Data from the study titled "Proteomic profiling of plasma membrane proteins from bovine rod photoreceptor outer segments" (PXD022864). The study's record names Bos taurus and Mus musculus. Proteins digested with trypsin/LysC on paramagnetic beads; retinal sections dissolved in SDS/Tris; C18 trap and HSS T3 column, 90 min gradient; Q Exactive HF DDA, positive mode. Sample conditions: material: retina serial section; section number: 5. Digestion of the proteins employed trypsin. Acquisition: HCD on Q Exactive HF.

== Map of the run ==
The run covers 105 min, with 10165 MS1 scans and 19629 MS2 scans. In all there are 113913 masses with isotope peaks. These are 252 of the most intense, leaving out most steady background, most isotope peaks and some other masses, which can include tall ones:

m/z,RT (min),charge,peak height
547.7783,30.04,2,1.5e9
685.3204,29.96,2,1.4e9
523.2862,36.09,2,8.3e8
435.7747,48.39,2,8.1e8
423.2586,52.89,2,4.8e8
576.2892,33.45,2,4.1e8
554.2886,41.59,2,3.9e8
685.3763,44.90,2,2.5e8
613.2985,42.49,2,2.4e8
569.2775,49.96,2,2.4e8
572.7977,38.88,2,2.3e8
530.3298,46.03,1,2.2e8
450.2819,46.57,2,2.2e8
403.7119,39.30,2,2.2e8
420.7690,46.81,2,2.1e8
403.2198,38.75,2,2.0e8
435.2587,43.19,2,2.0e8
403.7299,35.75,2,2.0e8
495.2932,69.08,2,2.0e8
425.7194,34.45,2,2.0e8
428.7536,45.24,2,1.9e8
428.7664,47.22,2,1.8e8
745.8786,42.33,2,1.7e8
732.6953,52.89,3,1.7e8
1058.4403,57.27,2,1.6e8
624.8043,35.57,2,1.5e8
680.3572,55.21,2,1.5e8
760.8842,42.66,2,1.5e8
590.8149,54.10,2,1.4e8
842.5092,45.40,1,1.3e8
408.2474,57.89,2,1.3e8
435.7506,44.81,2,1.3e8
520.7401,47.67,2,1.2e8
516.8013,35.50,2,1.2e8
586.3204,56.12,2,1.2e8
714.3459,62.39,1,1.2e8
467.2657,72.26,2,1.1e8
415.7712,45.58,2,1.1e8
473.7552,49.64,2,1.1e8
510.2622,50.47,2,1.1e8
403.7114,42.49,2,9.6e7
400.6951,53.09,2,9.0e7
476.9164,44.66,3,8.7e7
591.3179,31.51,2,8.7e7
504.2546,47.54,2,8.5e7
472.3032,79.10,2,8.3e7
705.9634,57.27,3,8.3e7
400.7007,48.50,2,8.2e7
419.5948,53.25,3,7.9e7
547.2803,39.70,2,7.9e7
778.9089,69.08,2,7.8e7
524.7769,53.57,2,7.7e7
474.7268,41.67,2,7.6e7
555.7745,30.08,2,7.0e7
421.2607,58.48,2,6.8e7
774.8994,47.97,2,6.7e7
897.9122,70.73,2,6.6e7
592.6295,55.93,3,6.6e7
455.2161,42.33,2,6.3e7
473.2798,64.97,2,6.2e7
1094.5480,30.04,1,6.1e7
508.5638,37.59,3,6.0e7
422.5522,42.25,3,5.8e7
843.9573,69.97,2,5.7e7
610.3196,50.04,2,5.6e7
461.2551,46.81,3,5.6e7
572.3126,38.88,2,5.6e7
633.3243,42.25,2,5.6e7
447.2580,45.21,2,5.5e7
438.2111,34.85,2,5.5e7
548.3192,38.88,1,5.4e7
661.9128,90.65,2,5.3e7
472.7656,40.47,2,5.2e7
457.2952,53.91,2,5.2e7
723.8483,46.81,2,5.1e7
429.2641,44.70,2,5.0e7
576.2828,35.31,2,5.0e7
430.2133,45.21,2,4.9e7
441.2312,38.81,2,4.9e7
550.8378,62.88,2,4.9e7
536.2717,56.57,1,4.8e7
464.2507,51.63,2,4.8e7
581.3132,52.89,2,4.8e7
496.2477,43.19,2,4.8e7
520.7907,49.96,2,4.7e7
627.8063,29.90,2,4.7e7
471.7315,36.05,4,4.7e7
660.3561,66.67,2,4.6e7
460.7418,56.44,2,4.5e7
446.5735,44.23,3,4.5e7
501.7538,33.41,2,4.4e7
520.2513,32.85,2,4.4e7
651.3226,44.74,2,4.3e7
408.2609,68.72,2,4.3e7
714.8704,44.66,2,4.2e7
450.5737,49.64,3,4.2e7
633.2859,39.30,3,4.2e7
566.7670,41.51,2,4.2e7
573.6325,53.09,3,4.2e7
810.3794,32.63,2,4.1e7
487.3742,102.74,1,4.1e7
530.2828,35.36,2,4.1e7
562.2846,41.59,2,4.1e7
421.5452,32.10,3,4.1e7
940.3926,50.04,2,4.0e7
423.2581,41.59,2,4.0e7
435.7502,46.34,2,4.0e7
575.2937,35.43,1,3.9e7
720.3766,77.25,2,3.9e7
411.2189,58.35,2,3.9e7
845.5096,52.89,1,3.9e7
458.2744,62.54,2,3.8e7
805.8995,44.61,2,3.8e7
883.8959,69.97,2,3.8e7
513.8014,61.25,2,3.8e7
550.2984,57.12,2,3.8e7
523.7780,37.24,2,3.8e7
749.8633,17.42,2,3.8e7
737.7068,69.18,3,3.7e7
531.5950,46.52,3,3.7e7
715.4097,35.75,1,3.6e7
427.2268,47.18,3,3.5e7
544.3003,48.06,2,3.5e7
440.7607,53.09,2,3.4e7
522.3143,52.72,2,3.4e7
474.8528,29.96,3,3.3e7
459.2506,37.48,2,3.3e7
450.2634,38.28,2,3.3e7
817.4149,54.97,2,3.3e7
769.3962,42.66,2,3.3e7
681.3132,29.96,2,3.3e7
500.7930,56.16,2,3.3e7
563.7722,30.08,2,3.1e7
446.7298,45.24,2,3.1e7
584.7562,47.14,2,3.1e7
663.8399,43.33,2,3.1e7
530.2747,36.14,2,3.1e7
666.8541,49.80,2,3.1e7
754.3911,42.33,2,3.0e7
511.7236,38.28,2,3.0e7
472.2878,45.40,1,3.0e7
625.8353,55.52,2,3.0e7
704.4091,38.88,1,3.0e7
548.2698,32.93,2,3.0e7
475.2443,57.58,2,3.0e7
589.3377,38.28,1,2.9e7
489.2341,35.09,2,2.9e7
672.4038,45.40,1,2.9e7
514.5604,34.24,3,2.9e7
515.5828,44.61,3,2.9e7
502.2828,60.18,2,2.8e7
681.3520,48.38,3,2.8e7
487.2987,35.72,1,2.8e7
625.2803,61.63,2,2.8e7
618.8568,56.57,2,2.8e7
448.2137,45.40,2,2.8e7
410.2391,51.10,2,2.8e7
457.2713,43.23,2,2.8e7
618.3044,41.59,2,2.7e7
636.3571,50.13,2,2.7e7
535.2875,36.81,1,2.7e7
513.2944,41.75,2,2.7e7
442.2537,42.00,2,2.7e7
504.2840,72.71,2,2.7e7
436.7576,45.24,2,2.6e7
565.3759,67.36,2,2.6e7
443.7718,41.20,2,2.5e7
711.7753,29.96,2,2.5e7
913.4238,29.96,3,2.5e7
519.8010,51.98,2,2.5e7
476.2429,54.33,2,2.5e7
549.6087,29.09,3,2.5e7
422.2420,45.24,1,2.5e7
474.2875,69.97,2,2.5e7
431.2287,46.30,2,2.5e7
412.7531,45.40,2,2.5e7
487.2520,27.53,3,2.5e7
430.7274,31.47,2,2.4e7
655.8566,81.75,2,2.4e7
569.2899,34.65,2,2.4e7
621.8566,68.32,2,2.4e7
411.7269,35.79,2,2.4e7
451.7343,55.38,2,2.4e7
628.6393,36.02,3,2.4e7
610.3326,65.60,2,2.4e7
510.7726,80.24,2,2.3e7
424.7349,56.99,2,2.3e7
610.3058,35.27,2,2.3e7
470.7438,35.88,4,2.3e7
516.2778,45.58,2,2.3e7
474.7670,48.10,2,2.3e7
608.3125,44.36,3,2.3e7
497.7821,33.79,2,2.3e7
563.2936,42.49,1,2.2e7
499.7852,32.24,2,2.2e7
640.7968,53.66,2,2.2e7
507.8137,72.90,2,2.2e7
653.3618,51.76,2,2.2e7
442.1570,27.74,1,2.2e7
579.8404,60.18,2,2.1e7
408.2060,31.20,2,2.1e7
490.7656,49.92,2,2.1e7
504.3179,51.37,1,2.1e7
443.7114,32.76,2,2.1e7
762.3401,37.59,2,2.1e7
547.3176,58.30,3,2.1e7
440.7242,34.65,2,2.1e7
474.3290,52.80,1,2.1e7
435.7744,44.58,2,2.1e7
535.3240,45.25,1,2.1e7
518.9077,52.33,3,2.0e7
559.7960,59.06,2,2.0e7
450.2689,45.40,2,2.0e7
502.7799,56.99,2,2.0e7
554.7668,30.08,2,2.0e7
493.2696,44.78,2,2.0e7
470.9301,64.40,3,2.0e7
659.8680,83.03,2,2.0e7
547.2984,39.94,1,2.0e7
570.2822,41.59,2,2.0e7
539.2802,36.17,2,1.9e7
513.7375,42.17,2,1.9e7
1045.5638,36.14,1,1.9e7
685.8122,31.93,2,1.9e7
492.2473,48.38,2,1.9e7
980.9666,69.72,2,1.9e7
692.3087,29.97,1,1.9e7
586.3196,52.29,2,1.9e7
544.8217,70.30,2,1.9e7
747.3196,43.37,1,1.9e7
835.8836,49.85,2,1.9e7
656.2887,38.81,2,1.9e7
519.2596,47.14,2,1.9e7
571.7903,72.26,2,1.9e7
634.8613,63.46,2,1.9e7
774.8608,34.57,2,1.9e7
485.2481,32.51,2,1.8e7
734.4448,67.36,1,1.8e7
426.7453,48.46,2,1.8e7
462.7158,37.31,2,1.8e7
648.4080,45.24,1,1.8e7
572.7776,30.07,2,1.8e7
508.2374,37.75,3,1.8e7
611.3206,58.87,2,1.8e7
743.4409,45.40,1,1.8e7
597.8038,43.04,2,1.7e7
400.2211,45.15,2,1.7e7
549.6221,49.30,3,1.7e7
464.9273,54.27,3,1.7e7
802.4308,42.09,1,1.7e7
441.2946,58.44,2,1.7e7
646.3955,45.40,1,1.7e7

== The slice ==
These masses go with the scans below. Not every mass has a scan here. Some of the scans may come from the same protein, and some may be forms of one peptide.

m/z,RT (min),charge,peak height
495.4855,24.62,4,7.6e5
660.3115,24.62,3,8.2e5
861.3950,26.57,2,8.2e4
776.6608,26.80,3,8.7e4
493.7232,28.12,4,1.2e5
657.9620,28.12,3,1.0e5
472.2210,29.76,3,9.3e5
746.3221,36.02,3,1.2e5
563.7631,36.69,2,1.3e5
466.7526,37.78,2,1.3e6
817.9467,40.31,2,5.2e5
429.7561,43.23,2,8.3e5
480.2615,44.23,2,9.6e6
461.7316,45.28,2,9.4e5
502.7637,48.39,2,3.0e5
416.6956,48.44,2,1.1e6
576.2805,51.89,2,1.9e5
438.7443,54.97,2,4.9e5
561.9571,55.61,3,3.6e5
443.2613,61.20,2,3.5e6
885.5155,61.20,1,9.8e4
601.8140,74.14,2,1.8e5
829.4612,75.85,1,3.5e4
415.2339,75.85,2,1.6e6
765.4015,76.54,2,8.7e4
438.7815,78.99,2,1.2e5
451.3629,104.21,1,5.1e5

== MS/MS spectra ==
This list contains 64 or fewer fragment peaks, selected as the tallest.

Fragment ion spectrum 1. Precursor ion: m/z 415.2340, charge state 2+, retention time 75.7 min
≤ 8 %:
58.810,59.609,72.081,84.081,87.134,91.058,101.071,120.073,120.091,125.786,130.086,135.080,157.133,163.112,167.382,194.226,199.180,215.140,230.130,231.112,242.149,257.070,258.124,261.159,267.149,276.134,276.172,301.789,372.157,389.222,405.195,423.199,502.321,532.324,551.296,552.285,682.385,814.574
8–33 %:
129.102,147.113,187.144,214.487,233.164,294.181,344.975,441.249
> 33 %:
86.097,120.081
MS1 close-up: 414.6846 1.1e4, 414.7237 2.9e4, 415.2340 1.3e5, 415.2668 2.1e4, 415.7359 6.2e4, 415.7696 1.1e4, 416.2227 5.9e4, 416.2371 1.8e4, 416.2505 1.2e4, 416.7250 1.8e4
Peptide matches:
1) GIAFFFK	90%
Source protein: Matrix metalloproteinase-20 (Mmp20, P57748)
Fragment ions:
84.081,imm. K-NH3
86.097,imm. L/I
120.081,imm. F
129.102,y1-H2O+
130.086,y1-NH3+
147.113,y1+
242.149,b3+
276.172,y2-H2O+
294.181,y2+
389.222,b4+
441.249,y3+

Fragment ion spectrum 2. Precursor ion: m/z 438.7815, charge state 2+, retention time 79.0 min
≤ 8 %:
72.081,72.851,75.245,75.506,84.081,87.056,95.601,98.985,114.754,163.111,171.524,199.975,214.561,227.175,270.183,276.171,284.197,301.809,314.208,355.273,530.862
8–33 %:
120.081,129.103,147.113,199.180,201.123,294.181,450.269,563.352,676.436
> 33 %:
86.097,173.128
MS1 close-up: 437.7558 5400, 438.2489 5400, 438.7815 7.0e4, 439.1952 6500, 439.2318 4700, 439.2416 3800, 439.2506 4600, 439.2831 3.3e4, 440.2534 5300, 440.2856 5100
Peptide matches:
1) SLLIGVFK	99%
Source protein: Chromodomain-helicase-DNA-binding protein 7 (Chd7, A2AJK6) (or a close relative)
Fragment ions:
72.081,imm. V
84.081,imm. K-NH3
86.097,imm. L/I
120.081,imm. F
129.103,y1-H2O+
147.113,y1+
173.128,a2+
199.180,internal LL-CO
201.123,b2+
227.175,internal LL
270.183,internal IGV
276.171,y2-H2O+
284.197,internal LIG
294.181,y2+
314.208,b3+
450.269,y4+
563.352,y5+
676.436,y6+

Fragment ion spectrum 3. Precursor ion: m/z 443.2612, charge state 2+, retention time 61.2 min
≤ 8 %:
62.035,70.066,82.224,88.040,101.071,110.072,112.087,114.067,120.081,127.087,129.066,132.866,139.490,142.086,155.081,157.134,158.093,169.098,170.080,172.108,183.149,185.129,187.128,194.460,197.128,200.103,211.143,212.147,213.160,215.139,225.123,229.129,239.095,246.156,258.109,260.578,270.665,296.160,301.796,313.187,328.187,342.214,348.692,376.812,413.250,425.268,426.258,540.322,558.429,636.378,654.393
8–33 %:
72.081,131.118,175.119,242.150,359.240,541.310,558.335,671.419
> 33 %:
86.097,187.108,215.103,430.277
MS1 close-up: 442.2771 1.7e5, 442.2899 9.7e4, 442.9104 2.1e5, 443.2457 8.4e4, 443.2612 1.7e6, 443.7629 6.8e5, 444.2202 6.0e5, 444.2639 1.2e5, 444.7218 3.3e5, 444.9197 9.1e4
Peptide matches:
1) DVLQALAR	99%
Source protein: Receptor expression-enhancing protein 6 (Reep6, Q9JM62)
Fragment ions:
72.081,imm. V
86.097,imm. L/I
88.040,a1+
101.071,imm. Q
112.087,imm. R-NH3
157.134,internal AL-CO
158.093,y1-NH3+
172.108,internal QA-CO
175.119,y1+
185.129,internal AL
187.108,a2+
200.103,internal QA
213.160,internal VL
215.103,b2+
229.129,y2-NH3+
242.150,internal LQ
246.156,y2+
313.187,internal LQA
328.187,b3+
342.214,y3-NH3+
359.240,y3+
413.250,y4-NH3+
430.277,y4+
541.310,y5-NH3+
558.335,y5+
654.393,y6-NH3+
671.419,y6+

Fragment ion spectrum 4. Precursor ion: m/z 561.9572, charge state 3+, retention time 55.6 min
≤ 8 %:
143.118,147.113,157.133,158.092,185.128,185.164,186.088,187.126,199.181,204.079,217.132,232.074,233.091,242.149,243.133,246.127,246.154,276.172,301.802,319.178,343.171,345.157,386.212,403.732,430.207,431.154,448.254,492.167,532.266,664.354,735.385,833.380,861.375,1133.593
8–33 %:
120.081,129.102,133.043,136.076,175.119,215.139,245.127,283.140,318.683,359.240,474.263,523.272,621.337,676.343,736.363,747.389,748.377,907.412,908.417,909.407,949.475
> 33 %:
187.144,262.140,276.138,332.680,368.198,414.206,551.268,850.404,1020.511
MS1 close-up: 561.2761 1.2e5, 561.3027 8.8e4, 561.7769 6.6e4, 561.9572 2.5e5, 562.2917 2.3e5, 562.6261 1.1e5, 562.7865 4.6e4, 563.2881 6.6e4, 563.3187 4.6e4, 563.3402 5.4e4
Peptide matches:
1) RGEAHLAVNDFDLAR	99%
Source protein: Peptidyl-prolyl cis-trans isomerase FKBP4 (Fkbp4, P30416)
Fragment ions:
120.081,imm. F
157.133,internal LA-CO
158.092,y1-NH3+
175.119,y1+
185.128,internal LA
246.154,y2+
276.138,b5++
332.680,b6++
343.171,b3+
359.240,y3+
368.198,b7++
386.212,a4+
414.206,b4+
474.263,y4+
523.272,a5+
532.266,b10++
551.268,b5+
621.337,y5+
664.354,b6+
735.385,b7+
736.363,y6+
833.380,y7-NH3+
850.404,y7+
949.475,y8+
1020.511,y9+
1133.593,y10+

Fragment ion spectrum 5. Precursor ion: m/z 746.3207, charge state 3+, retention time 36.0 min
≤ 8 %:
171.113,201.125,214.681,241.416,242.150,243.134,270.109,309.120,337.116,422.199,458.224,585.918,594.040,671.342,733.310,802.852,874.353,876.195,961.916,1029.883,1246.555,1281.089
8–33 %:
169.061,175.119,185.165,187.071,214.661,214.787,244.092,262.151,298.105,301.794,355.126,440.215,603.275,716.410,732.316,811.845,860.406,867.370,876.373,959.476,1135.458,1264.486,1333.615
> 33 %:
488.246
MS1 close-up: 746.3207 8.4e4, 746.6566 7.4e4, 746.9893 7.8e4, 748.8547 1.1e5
Peptide matches:
1) EGEGIEEC(+57.02)SGTEVKEDPESR	99%
Source protein: Protein 4.1 (Epb41, P48193)
Fragment ions:
169.061,b2-H2O+
171.113,internal GI
175.119,y1+
187.071,b2+
243.134,internal IE
244.092,internal GEG
262.151,y2+
298.105,b3-H2O+
355.126,b4-H2O+
422.199,y7-NH3++
488.246,y4+
603.275,y5+
732.316,y6+
802.852,y14-H2O++
811.845,y14++
860.406,y7+
867.370,y15-H2O++
876.373,y15++
959.476,y8+
1333.615,y12+

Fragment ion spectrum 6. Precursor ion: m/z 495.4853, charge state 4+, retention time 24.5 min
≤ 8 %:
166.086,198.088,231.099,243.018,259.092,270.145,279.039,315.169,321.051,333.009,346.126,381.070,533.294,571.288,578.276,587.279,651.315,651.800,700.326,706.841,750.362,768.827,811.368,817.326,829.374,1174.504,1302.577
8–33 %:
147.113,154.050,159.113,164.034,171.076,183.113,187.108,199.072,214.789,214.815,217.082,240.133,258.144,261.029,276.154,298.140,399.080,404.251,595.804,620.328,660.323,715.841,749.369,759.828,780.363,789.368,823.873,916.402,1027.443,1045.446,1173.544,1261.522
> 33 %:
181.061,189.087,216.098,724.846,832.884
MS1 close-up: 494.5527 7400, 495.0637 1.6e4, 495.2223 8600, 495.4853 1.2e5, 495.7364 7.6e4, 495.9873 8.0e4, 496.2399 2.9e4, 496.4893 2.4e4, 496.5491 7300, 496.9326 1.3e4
Peptide matches:
1) SQVSEEEGREVESEKEK	99%
Source protein: Protein 4.1 (Epb41, P48193)
Fragment ions:
147.113,y1+
159.113,internal VS-CO
187.108,internal VS
189.087,internal SE-CO
198.088,b2-H2O+
199.072,b2-NH3+
216.098,b2+
217.082,internal SE
231.099,internal EE-CO
258.144,y2-H2O+
259.092,internal EE
276.154,y2+
298.140,b3-NH3+
315.169,b3+
346.126,internal SEE
404.251,y3+
533.294,y4+
595.804,y10++
620.328,y5+
651.315,y11-H2O++
660.323,y11++
715.841,y12-H2O++
724.846,y12++
749.369,y6+
780.363,y13-H2O++
789.368,y13++
823.873,y14-H2O++
832.884,y14++

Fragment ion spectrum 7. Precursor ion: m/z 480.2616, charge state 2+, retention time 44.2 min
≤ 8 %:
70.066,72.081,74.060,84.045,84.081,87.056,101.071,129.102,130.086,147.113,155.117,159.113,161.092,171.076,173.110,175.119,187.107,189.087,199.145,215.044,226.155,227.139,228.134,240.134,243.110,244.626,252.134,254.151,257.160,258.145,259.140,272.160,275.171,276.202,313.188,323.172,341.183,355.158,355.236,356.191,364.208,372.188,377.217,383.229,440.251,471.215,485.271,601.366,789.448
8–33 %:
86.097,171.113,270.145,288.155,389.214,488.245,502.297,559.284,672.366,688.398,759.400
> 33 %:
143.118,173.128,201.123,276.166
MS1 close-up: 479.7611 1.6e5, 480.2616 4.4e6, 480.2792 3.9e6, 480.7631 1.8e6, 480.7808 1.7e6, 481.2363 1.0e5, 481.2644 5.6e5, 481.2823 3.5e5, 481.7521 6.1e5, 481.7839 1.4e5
Peptide matches:
1) SLSTPPTTR	90%
Source protein: Exonuclease 1 (EXO1, E1BF15, Bos taurus)
Fragment ions:
70.066,imm. P
74.060,imm. T
86.097,imm. L/I
161.092,internal ST-CO
171.076,internal ST-H2O
173.128,a2+
175.119,y1+
189.087,internal ST
201.123,b2+
259.140,y2-NH3+
270.145,b3-H2O+
276.166,y2+
288.155,b3+
377.217,y3+
672.366,y6+
759.400,y7+
Likely also present: GLTSVINQK (2+), giving y1+ 147.113, b2+ 171.113, b3+ 272.160, y2+ 275.171, y3+ 389.214, y4+ 502.297, y5+ 601.366, y6+ 688.398, y7+ 789.448

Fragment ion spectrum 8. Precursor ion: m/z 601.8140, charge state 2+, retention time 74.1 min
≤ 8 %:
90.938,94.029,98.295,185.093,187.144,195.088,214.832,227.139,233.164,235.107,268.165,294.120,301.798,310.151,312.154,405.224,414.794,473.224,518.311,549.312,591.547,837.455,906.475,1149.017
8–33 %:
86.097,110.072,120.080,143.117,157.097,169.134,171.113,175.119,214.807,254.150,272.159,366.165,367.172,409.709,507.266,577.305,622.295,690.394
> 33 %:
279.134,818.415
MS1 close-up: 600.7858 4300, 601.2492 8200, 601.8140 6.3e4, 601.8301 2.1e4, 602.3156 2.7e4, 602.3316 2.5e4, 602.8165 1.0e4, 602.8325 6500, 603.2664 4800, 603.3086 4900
Peptide matches:
1) TAHGPILFSPY	99%
Source protein: Zinc finger protein 385A (Znf385a, Q8VD12)
Fragment ions:
86.097,imm. L/I
110.072,imm. H
120.080,imm. F
268.165,internal GPI
279.134,y2+
310.151,b3+
366.165,y3+
367.172,b4+
405.224,internal HGPI
549.312,a6+
577.305,b6+
690.394,b7+
837.455,b8+
906.475,b9-H2O+

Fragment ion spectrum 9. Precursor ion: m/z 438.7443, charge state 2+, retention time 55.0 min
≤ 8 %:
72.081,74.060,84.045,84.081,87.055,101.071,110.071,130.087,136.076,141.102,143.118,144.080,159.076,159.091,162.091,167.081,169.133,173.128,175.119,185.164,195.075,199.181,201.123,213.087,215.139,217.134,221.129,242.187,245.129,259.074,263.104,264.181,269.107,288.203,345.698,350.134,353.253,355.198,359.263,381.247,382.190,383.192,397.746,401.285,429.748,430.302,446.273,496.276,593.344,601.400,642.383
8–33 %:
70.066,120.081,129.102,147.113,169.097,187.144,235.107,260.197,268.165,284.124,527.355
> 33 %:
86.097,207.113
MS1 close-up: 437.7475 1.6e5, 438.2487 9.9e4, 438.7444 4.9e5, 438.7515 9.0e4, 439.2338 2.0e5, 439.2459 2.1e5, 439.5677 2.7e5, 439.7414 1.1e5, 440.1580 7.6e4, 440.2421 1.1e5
Peptide matches:
1) SFDPAVLK	99%
Source protein: Alpha-ketoglutarate-dependent dioxygenase FTO (Fto, Q8BGW1)
Fragment ions:
70.066,imm. P
72.081,imm. V
84.081,imm. K-NH3
86.097,imm. L/I
120.081,imm. F
129.102,y1-H2O+
130.087,y1-NH3+
141.102,internal PA-CO
147.113,y1+
169.097,internal PA
207.113,a2+
213.087,internal DP
235.107,b2+
242.187,y2-H2O+
260.197,y2+
263.104,internal FD
264.181,y5++
268.165,internal PAV
284.124,internal DPA
350.134,b3+
359.263,y3+
381.247,internal PAVL
383.192,internal DPAV
430.302,y4+
527.355,y5+
642.383,y6+

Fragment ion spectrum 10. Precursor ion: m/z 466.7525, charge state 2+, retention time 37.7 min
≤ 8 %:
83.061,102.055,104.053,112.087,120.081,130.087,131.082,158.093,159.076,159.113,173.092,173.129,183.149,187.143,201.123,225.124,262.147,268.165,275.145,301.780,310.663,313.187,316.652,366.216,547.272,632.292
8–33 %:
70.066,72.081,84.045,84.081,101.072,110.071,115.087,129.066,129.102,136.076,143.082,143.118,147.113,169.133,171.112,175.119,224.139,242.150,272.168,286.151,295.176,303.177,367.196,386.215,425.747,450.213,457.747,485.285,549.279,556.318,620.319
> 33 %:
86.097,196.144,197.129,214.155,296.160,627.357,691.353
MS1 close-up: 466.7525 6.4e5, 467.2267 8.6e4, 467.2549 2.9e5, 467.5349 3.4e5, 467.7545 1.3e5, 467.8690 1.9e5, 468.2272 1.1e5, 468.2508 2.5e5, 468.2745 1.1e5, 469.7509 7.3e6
Peptide matches:
1) QIAAVM(+15.99)QR	99%
Source protein: Aspartate aminotransferase, cytoplasmic (Got1, P05201)
Fragment ions:
72.081,imm. V
84.045,imm. Q-NH3
86.097,imm. L/I
101.072,a1+
104.053,imm. M
112.087,imm. R-NH3
115.087,internal AA-CO
143.082,internal AA
143.118,internal AV-CO
158.093,y1-NH3+
171.112,internal AV
175.119,y1+
214.155,a2+
224.139,b2-H2O+
225.124,b2-NH3+
242.150,b2+
275.145,y4++
286.151,y2-NH3+
295.176,b3-H2O+
296.160,b3-NH3+
303.177,y2+
310.663,y5++
313.187,b3+
366.216,b4-H2O+
367.196,b4-NH3+
386.215,y3-CH4SO+
450.213,y3+
457.747,precursor-H2O++
485.285,y4-CH4SO+
549.279,y4+
556.318,y5-CH4SO+
620.319,y5+
627.357,y6-CH4SO+
691.353,y6+

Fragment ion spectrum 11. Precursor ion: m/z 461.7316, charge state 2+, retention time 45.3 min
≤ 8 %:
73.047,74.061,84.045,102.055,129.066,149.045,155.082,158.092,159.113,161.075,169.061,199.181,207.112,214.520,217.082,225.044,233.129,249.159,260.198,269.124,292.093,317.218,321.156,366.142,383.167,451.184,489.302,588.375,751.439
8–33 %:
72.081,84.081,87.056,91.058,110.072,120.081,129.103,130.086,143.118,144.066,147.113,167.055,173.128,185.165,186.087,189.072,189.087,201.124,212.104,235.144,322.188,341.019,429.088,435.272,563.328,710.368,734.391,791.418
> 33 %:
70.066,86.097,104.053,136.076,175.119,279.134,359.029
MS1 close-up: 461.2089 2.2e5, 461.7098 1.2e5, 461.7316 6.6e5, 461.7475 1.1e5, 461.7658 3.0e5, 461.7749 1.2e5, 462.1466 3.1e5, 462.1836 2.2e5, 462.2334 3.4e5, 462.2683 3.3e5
Peptide matches:
1) MGGNQLFR	99%
Source protein: N-acetylgalactosaminyltransferase 7 (Galnt7, Q80VA0)
Fragment ions:
84.045,imm. Q-NH3
86.097,imm. L/I
87.056,imm. N
104.053,imm. M
120.081,imm. F
158.092,y1-NH3+
161.075,a2+
175.119,y1+
189.072,b2+
322.188,y2+
435.272,y3+
563.328,y4+
734.391,y6+
791.418,y7+

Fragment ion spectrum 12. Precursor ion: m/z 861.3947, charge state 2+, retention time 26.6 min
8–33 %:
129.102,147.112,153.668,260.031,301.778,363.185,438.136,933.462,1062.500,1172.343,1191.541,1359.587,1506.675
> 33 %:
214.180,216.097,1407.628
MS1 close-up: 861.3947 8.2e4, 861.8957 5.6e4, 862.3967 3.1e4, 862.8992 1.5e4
Relative to scan 6, the neutral mass is about 257.14 Da lighter. Recurring here: that scan's b2+ and y1+. Moved by the same mass: that scan's y5+ to 363.185 (y3+ here).
Peptide matches:
1) SQVSEEEGREVESEK	99%
Source protein: Protein 4.1 (Epb41, P48193)
Fragment ions:
129.102,y1-H2O+
147.112,y1+
216.097,b2+
363.185,y3+
933.462,y8+
1062.500,y9+
1191.541,y10+
1359.587,b12+
1407.628,y12+
1506.675,y13+

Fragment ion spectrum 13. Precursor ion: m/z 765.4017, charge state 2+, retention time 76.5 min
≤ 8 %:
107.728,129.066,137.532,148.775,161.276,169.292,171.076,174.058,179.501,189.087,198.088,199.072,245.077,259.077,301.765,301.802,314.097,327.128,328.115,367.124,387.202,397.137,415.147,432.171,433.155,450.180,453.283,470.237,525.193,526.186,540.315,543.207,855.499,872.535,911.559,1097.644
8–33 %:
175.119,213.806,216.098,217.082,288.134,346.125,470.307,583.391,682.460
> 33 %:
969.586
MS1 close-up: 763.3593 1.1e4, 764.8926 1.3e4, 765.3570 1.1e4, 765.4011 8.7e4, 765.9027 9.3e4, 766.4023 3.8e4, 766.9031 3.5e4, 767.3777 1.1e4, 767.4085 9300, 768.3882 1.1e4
Peptide matches:
1) TDESQPW(+3.99)VLPVVR	90%
Source protein: Aspartate aminotransferase, cytoplasmic (Got1, P05201)
Fragment ions:
175.119,y1+
189.087,a2+
198.088,internal SQ-H2O
199.072,b2-H2O+
216.098,internal SQ
217.082,b2+
245.077,internal DE
288.134,internal PW(+3.99)
328.115,b3-H2O+
346.125,b3+
387.202,internal PW(+3.99)V
415.147,b4-H2O+
433.155,b4+
453.283,y4-NH3+
470.307,y4+
543.207,b5-H2O+
583.391,y5+
682.460,y6+
855.499,y7-NH3+
872.535,y7+
969.586,y8+
1097.644,y9+

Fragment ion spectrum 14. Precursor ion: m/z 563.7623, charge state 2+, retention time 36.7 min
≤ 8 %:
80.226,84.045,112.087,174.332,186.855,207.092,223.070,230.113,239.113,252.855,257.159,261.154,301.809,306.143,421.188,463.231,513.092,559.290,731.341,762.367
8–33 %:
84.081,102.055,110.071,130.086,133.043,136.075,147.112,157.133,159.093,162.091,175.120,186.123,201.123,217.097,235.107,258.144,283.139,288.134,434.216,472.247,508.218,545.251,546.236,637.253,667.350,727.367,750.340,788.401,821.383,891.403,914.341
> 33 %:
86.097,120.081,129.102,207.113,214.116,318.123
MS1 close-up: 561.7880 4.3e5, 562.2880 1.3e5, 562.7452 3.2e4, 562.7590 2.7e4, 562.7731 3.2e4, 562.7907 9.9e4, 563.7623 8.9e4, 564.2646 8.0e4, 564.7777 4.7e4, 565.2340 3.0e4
Peptide matches:
1) FSAAIESC(+57.02)NK	99%
Source protein: Peptidyl-prolyl cis-trans isomerase FKBP4 (Fkbp4, P30416)
Fragment ions:
84.045,imm. E-H2O
84.081,imm. K-NH3
86.097,imm. L/I
102.055,imm. E
120.081,imm. F
129.102,y1-H2O+
130.086,y1-NH3+
133.043,imm. C(cam)
147.112,y1+
207.113,a2+
217.097,b2-H2O+
230.113,internal SAA
235.107,b2+
261.154,y2+
288.134,b3-H2O+
306.143,b3+
421.188,y3+
472.247,b5-H2O+
508.218,y4+
637.253,y5+
750.340,y6+
821.383,y7+

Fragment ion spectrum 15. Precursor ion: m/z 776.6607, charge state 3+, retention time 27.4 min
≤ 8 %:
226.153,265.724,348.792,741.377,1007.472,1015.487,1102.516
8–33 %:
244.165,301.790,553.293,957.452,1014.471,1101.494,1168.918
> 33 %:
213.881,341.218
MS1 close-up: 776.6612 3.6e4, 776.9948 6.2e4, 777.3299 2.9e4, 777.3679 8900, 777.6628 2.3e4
Peptide matches:
1) TGSEHNGPM(+15.99)DGQSGSETSPDPPK	90%
Source protein: Heat shock 70 kDa protein 4L (Hspa4l, P48722)
Fragment ions:
226.153,y2-H2O+
244.165,y2+
341.218,y3+
553.293,y5+
741.377,y7+
957.452,y9+
1014.471,y10+
1101.494,y11+

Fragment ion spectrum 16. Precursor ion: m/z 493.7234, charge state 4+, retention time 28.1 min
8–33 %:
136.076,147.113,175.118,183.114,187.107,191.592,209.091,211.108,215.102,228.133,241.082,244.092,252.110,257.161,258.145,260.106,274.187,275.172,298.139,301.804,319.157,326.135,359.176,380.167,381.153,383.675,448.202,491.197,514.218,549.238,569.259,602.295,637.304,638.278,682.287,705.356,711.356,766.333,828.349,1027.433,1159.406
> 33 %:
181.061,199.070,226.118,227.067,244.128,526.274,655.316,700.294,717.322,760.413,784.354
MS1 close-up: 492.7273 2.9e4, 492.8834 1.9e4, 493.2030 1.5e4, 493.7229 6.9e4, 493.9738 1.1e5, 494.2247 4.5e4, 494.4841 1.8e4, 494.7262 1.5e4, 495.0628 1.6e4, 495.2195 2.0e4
Peptide matches:
1) EDVDKMQVDQEEGGHQK	90%
Source protein: Heat shock 70 kDa protein 4L (Hspa4l, P48722)
Fragment ions:
147.113,y1+
187.107,internal DV-CO
215.102,internal DV
227.067,b2-H2O+
228.133,internal QV
244.092,internal DQ
244.128,internal DK
252.110,internal GGH
257.161,y2-H2O+
258.145,y2-NH3+
260.106,internal MQ
275.172,y2+
319.157,y6-H2O++
326.135,b3-H2O+
359.176,internal MQV
380.167,internal GGHQ
381.153,internal EGGH
383.675,y7-H2O++
448.202,y8-NH3++
514.218,y9++
526.274,y5+
569.259,b5-H2O+
637.304,y6-H2O+
638.278,y6-NH3+
655.316,y6+
700.294,b6-H2O+
766.333,y7-H2O+
784.354,y7+
828.349,b7-H2O+
1027.433,y9+

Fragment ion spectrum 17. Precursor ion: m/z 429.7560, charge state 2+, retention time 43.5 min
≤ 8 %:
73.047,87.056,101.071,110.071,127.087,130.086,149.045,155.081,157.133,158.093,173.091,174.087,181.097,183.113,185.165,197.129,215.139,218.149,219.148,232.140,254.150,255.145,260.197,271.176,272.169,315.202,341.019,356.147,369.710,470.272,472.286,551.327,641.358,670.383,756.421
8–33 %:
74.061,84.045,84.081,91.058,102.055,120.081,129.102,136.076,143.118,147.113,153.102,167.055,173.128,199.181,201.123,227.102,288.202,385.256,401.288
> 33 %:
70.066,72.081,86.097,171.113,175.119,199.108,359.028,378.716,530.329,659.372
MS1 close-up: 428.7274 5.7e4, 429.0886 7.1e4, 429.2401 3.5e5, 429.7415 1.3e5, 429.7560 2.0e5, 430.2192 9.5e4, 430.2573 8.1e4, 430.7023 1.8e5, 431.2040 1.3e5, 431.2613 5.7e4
Peptide matches:
1) KAEEIIR	30%
2) KAEEILR	30%
3) KAEELLR	30%
4) TVQELLR	10%
Source protein: Tetratricopeptide repeat protein 27 (Ttc27, Q8CD92)
Fragment ions (top candidate):
84.045,imm. E-H2O
84.081,imm. K-NH3
86.097,imm. L/I
102.055,imm. E
158.093,y1-NH3+
175.119,y1+
183.113,b2-NH3+
271.176,y2-NH3+
288.202,y2+
401.288,y3+
530.329,y4+
641.358,y5-H2O+
659.372,y5+

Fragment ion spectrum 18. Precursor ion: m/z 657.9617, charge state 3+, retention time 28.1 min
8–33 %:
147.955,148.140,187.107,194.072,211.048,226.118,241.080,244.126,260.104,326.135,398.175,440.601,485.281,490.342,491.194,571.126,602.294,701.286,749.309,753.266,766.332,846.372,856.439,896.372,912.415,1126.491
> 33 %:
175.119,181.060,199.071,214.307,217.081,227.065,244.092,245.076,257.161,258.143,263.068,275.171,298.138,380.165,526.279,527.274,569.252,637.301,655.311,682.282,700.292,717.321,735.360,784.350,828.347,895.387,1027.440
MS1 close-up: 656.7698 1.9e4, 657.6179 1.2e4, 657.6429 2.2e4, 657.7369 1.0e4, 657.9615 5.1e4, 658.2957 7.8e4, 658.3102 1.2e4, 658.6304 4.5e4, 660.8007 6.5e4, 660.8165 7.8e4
The same neutral mass as scan 16, in a different charge state and at about the same time. Recurring here: scan 16's y2+, y5+, y6+, y7+ and y9+.
Peptide matches:
1) EDVDKMQVDQEEGGHQK	99%
Source protein: Heat shock 70 kDa protein 4L (Hspa4l, P48722)
Fragment ions:
217.081,a2+
227.065,b2-H2O+
244.092,internal DQ
244.126,internal DK
245.076,b2+
257.161,y2-H2O+
258.143,y2-NH3+
260.104,internal MQ
275.171,y2+
326.135,b3-H2O+
380.165,internal GGHQ
526.279,y5+
569.252,b5-H2O+
637.301,y6-H2O+
655.311,y6+
700.292,b6-H2O+
701.286,b6-NH3+
784.350,y7+
828.347,b7-H2O+
846.372,b7+
895.387,y8-NH3+
912.415,y8+
1027.440,y9+
1126.491,y10+

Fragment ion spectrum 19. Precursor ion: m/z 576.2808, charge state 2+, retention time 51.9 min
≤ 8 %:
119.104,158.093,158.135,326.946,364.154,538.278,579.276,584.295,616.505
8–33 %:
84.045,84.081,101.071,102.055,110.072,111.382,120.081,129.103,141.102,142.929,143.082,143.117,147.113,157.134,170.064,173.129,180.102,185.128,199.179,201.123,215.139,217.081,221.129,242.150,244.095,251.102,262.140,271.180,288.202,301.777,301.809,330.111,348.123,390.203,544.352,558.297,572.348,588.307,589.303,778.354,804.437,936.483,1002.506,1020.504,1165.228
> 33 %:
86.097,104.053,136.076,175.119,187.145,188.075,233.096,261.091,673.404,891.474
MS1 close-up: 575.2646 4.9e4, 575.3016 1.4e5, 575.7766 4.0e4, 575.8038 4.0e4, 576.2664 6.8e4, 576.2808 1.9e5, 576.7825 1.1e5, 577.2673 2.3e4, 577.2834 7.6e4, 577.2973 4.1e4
Peptide matches:
1) MESMTNAVLR	99%
Source protein: Alpha-ketoglutarate-dependent dioxygenase FTO (Fto, Q8BGW1)
Fragment ions:
84.045,imm. E-H2O
86.097,imm. L/I
102.055,imm. E
104.053,imm. M
158.093,y1-NH3+
175.119,y1+
217.081,internal ES
233.096,a2+
261.091,b2+
271.180,y2-NH3+
288.202,y2+
330.111,b3-H2O+
348.123,b3+
572.348,y5+
673.404,y6+
804.437,y7+
891.474,y8+
1002.506,y9-H2O+
1020.504,y9+

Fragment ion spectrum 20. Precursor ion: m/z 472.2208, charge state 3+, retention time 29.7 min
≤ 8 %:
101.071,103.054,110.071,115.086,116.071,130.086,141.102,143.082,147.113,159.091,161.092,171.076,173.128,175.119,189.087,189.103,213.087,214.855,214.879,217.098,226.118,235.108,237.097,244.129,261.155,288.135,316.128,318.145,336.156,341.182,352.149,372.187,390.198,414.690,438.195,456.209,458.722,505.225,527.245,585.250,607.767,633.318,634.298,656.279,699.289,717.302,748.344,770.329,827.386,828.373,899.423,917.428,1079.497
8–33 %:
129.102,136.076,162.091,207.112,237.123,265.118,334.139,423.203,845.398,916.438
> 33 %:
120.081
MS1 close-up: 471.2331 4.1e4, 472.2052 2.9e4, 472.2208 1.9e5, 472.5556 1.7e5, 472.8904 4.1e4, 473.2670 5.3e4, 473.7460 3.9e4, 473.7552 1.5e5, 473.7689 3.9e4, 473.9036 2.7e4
Peptide matches:
1) FSTYAPDKDENK	99%
Source protein: Zinc finger CCCH domain-containing protein 15 (Zc3h15, Q3TIV5)
Fragment ions:
120.081,imm. F
129.102,y1-H2O+
130.086,y1-NH3+
136.076,imm. Y
147.113,y1+
161.092,internal ST-CO
171.076,internal ST-H2O
189.087,internal ST
207.112,a2+
213.087,internal PD
217.098,b2-H2O+
235.108,b2+
237.123,internal TY-CO
244.129,y2-NH3+
261.155,y2+
265.118,internal TY
318.145,b3-H2O+
334.139,internal STY-H2O
336.156,b3+
341.182,internal PDK
352.149,internal STY
372.187,y3-H2O+
390.198,y3+
414.690,y7-NH3++
423.203,y7++
456.209,internal PDKD
458.722,y8++
505.225,y4+
585.250,internal PDKDE
633.318,y5+
634.298,y11++
699.289,internal PDKDEN
748.344,y6+
827.386,y7-H2O+
828.373,y7-NH3+
845.398,y7+
916.438,y8+
1079.497,y9+

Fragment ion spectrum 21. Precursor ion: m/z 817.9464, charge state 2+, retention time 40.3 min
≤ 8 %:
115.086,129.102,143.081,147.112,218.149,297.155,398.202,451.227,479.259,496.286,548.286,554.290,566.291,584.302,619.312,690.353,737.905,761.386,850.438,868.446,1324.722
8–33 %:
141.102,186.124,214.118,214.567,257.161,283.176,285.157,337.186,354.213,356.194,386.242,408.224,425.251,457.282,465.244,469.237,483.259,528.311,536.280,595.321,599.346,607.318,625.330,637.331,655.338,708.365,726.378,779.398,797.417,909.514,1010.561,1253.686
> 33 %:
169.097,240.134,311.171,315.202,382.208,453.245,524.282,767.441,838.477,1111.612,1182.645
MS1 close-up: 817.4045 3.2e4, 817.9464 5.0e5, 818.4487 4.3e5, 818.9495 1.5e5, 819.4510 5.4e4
Peptide matches: not identified

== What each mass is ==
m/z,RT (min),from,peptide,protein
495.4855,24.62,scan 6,SQVSEEEGREVESEKEK,Epb41
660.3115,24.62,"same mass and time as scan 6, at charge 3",SQVSEEEGREVESEKEK,Epb41
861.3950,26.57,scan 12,SQVSEEEGREVESEK,Epb41
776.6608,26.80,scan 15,TGSEHNGPM(+15.99)DGQSGSETSPDPPK,Hspa4l
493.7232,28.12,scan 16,EDVDKMQVDQEEGGHQK,Hspa4l
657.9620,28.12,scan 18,EDVDKMQVDQEEGGHQK,Hspa4l
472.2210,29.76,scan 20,FSTYAPDKDENK,Zc3h15
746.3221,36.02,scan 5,EGEGIEEC(+57.02)SGTEVKEDPESR,Epb41
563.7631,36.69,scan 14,FSAAIESC(+57.02)NK,Fkbp4
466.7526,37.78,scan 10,QIAAVM(+15.99)QR,Got1
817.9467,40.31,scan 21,unknown,-
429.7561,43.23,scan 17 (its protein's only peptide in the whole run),KAEEIIR (I or L uncertain),Ttc27 (rests on one peptide)
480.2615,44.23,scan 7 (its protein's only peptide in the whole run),SLSTPPTTR,EXO1 (rests on one peptide)
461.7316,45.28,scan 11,MGGNQLFR,Galnt7
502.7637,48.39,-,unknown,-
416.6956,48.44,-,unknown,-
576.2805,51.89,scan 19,MESMTNAVLR,Fto
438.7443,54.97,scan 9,SFDPAVLK,Fto
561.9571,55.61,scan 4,RGEAHLAVNDFDLAR,Fkbp4
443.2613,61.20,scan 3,DVLQALAR,Reep6
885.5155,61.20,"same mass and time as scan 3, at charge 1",DVLQALAR,Reep6
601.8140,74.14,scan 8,TAHGPILFSPY,Znf385a
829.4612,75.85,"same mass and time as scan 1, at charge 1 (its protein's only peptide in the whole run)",GIAFFFK,Mmp20 (rests on one peptide)
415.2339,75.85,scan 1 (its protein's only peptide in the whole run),GIAFFFK,Mmp20 (rests on one peptide)
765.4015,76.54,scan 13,TDESQPW(+3.99)VLPVVR,Got1
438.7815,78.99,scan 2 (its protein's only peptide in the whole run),SLLIGVFK,Chd7 (or a close relative) (rests on one peptide)
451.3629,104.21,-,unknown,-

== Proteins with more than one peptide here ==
- Scans 4 and 14: 2 peptides of Peptidyl-prolyl cis-trans isomerase FKBP4 (Fkbp4, P30416). These scans cover residues 335-344 and 359-373 of its 458 residues.
- Scans 5, 6 and 12: 3 peptides of Protein 4.1 (Epb41, P48193). These scans cover residues 94-110 and 174-193 of its 858 residues.
- Scans 9 and 19: 2 peptides of Alpha-ketoglutarate-dependent dioxygenase FTO (Fto, Q8BGW1). These scans cover residues 355-362 and 407-416 of its 502 residues.
- Scans 10 and 13: 2 peptides of Aspartate aminotransferase, cytoplasmic (Got1, P05201). These scans cover residues 43-55 and 208-215 of its 413 residues.
- Scans 15, 16 and 18: 2 peptides of Heat shock 70 kDa protein 4L (Hspa4l, P48722). These scans cover residues 523-539 and 802-824 of its 838 residues.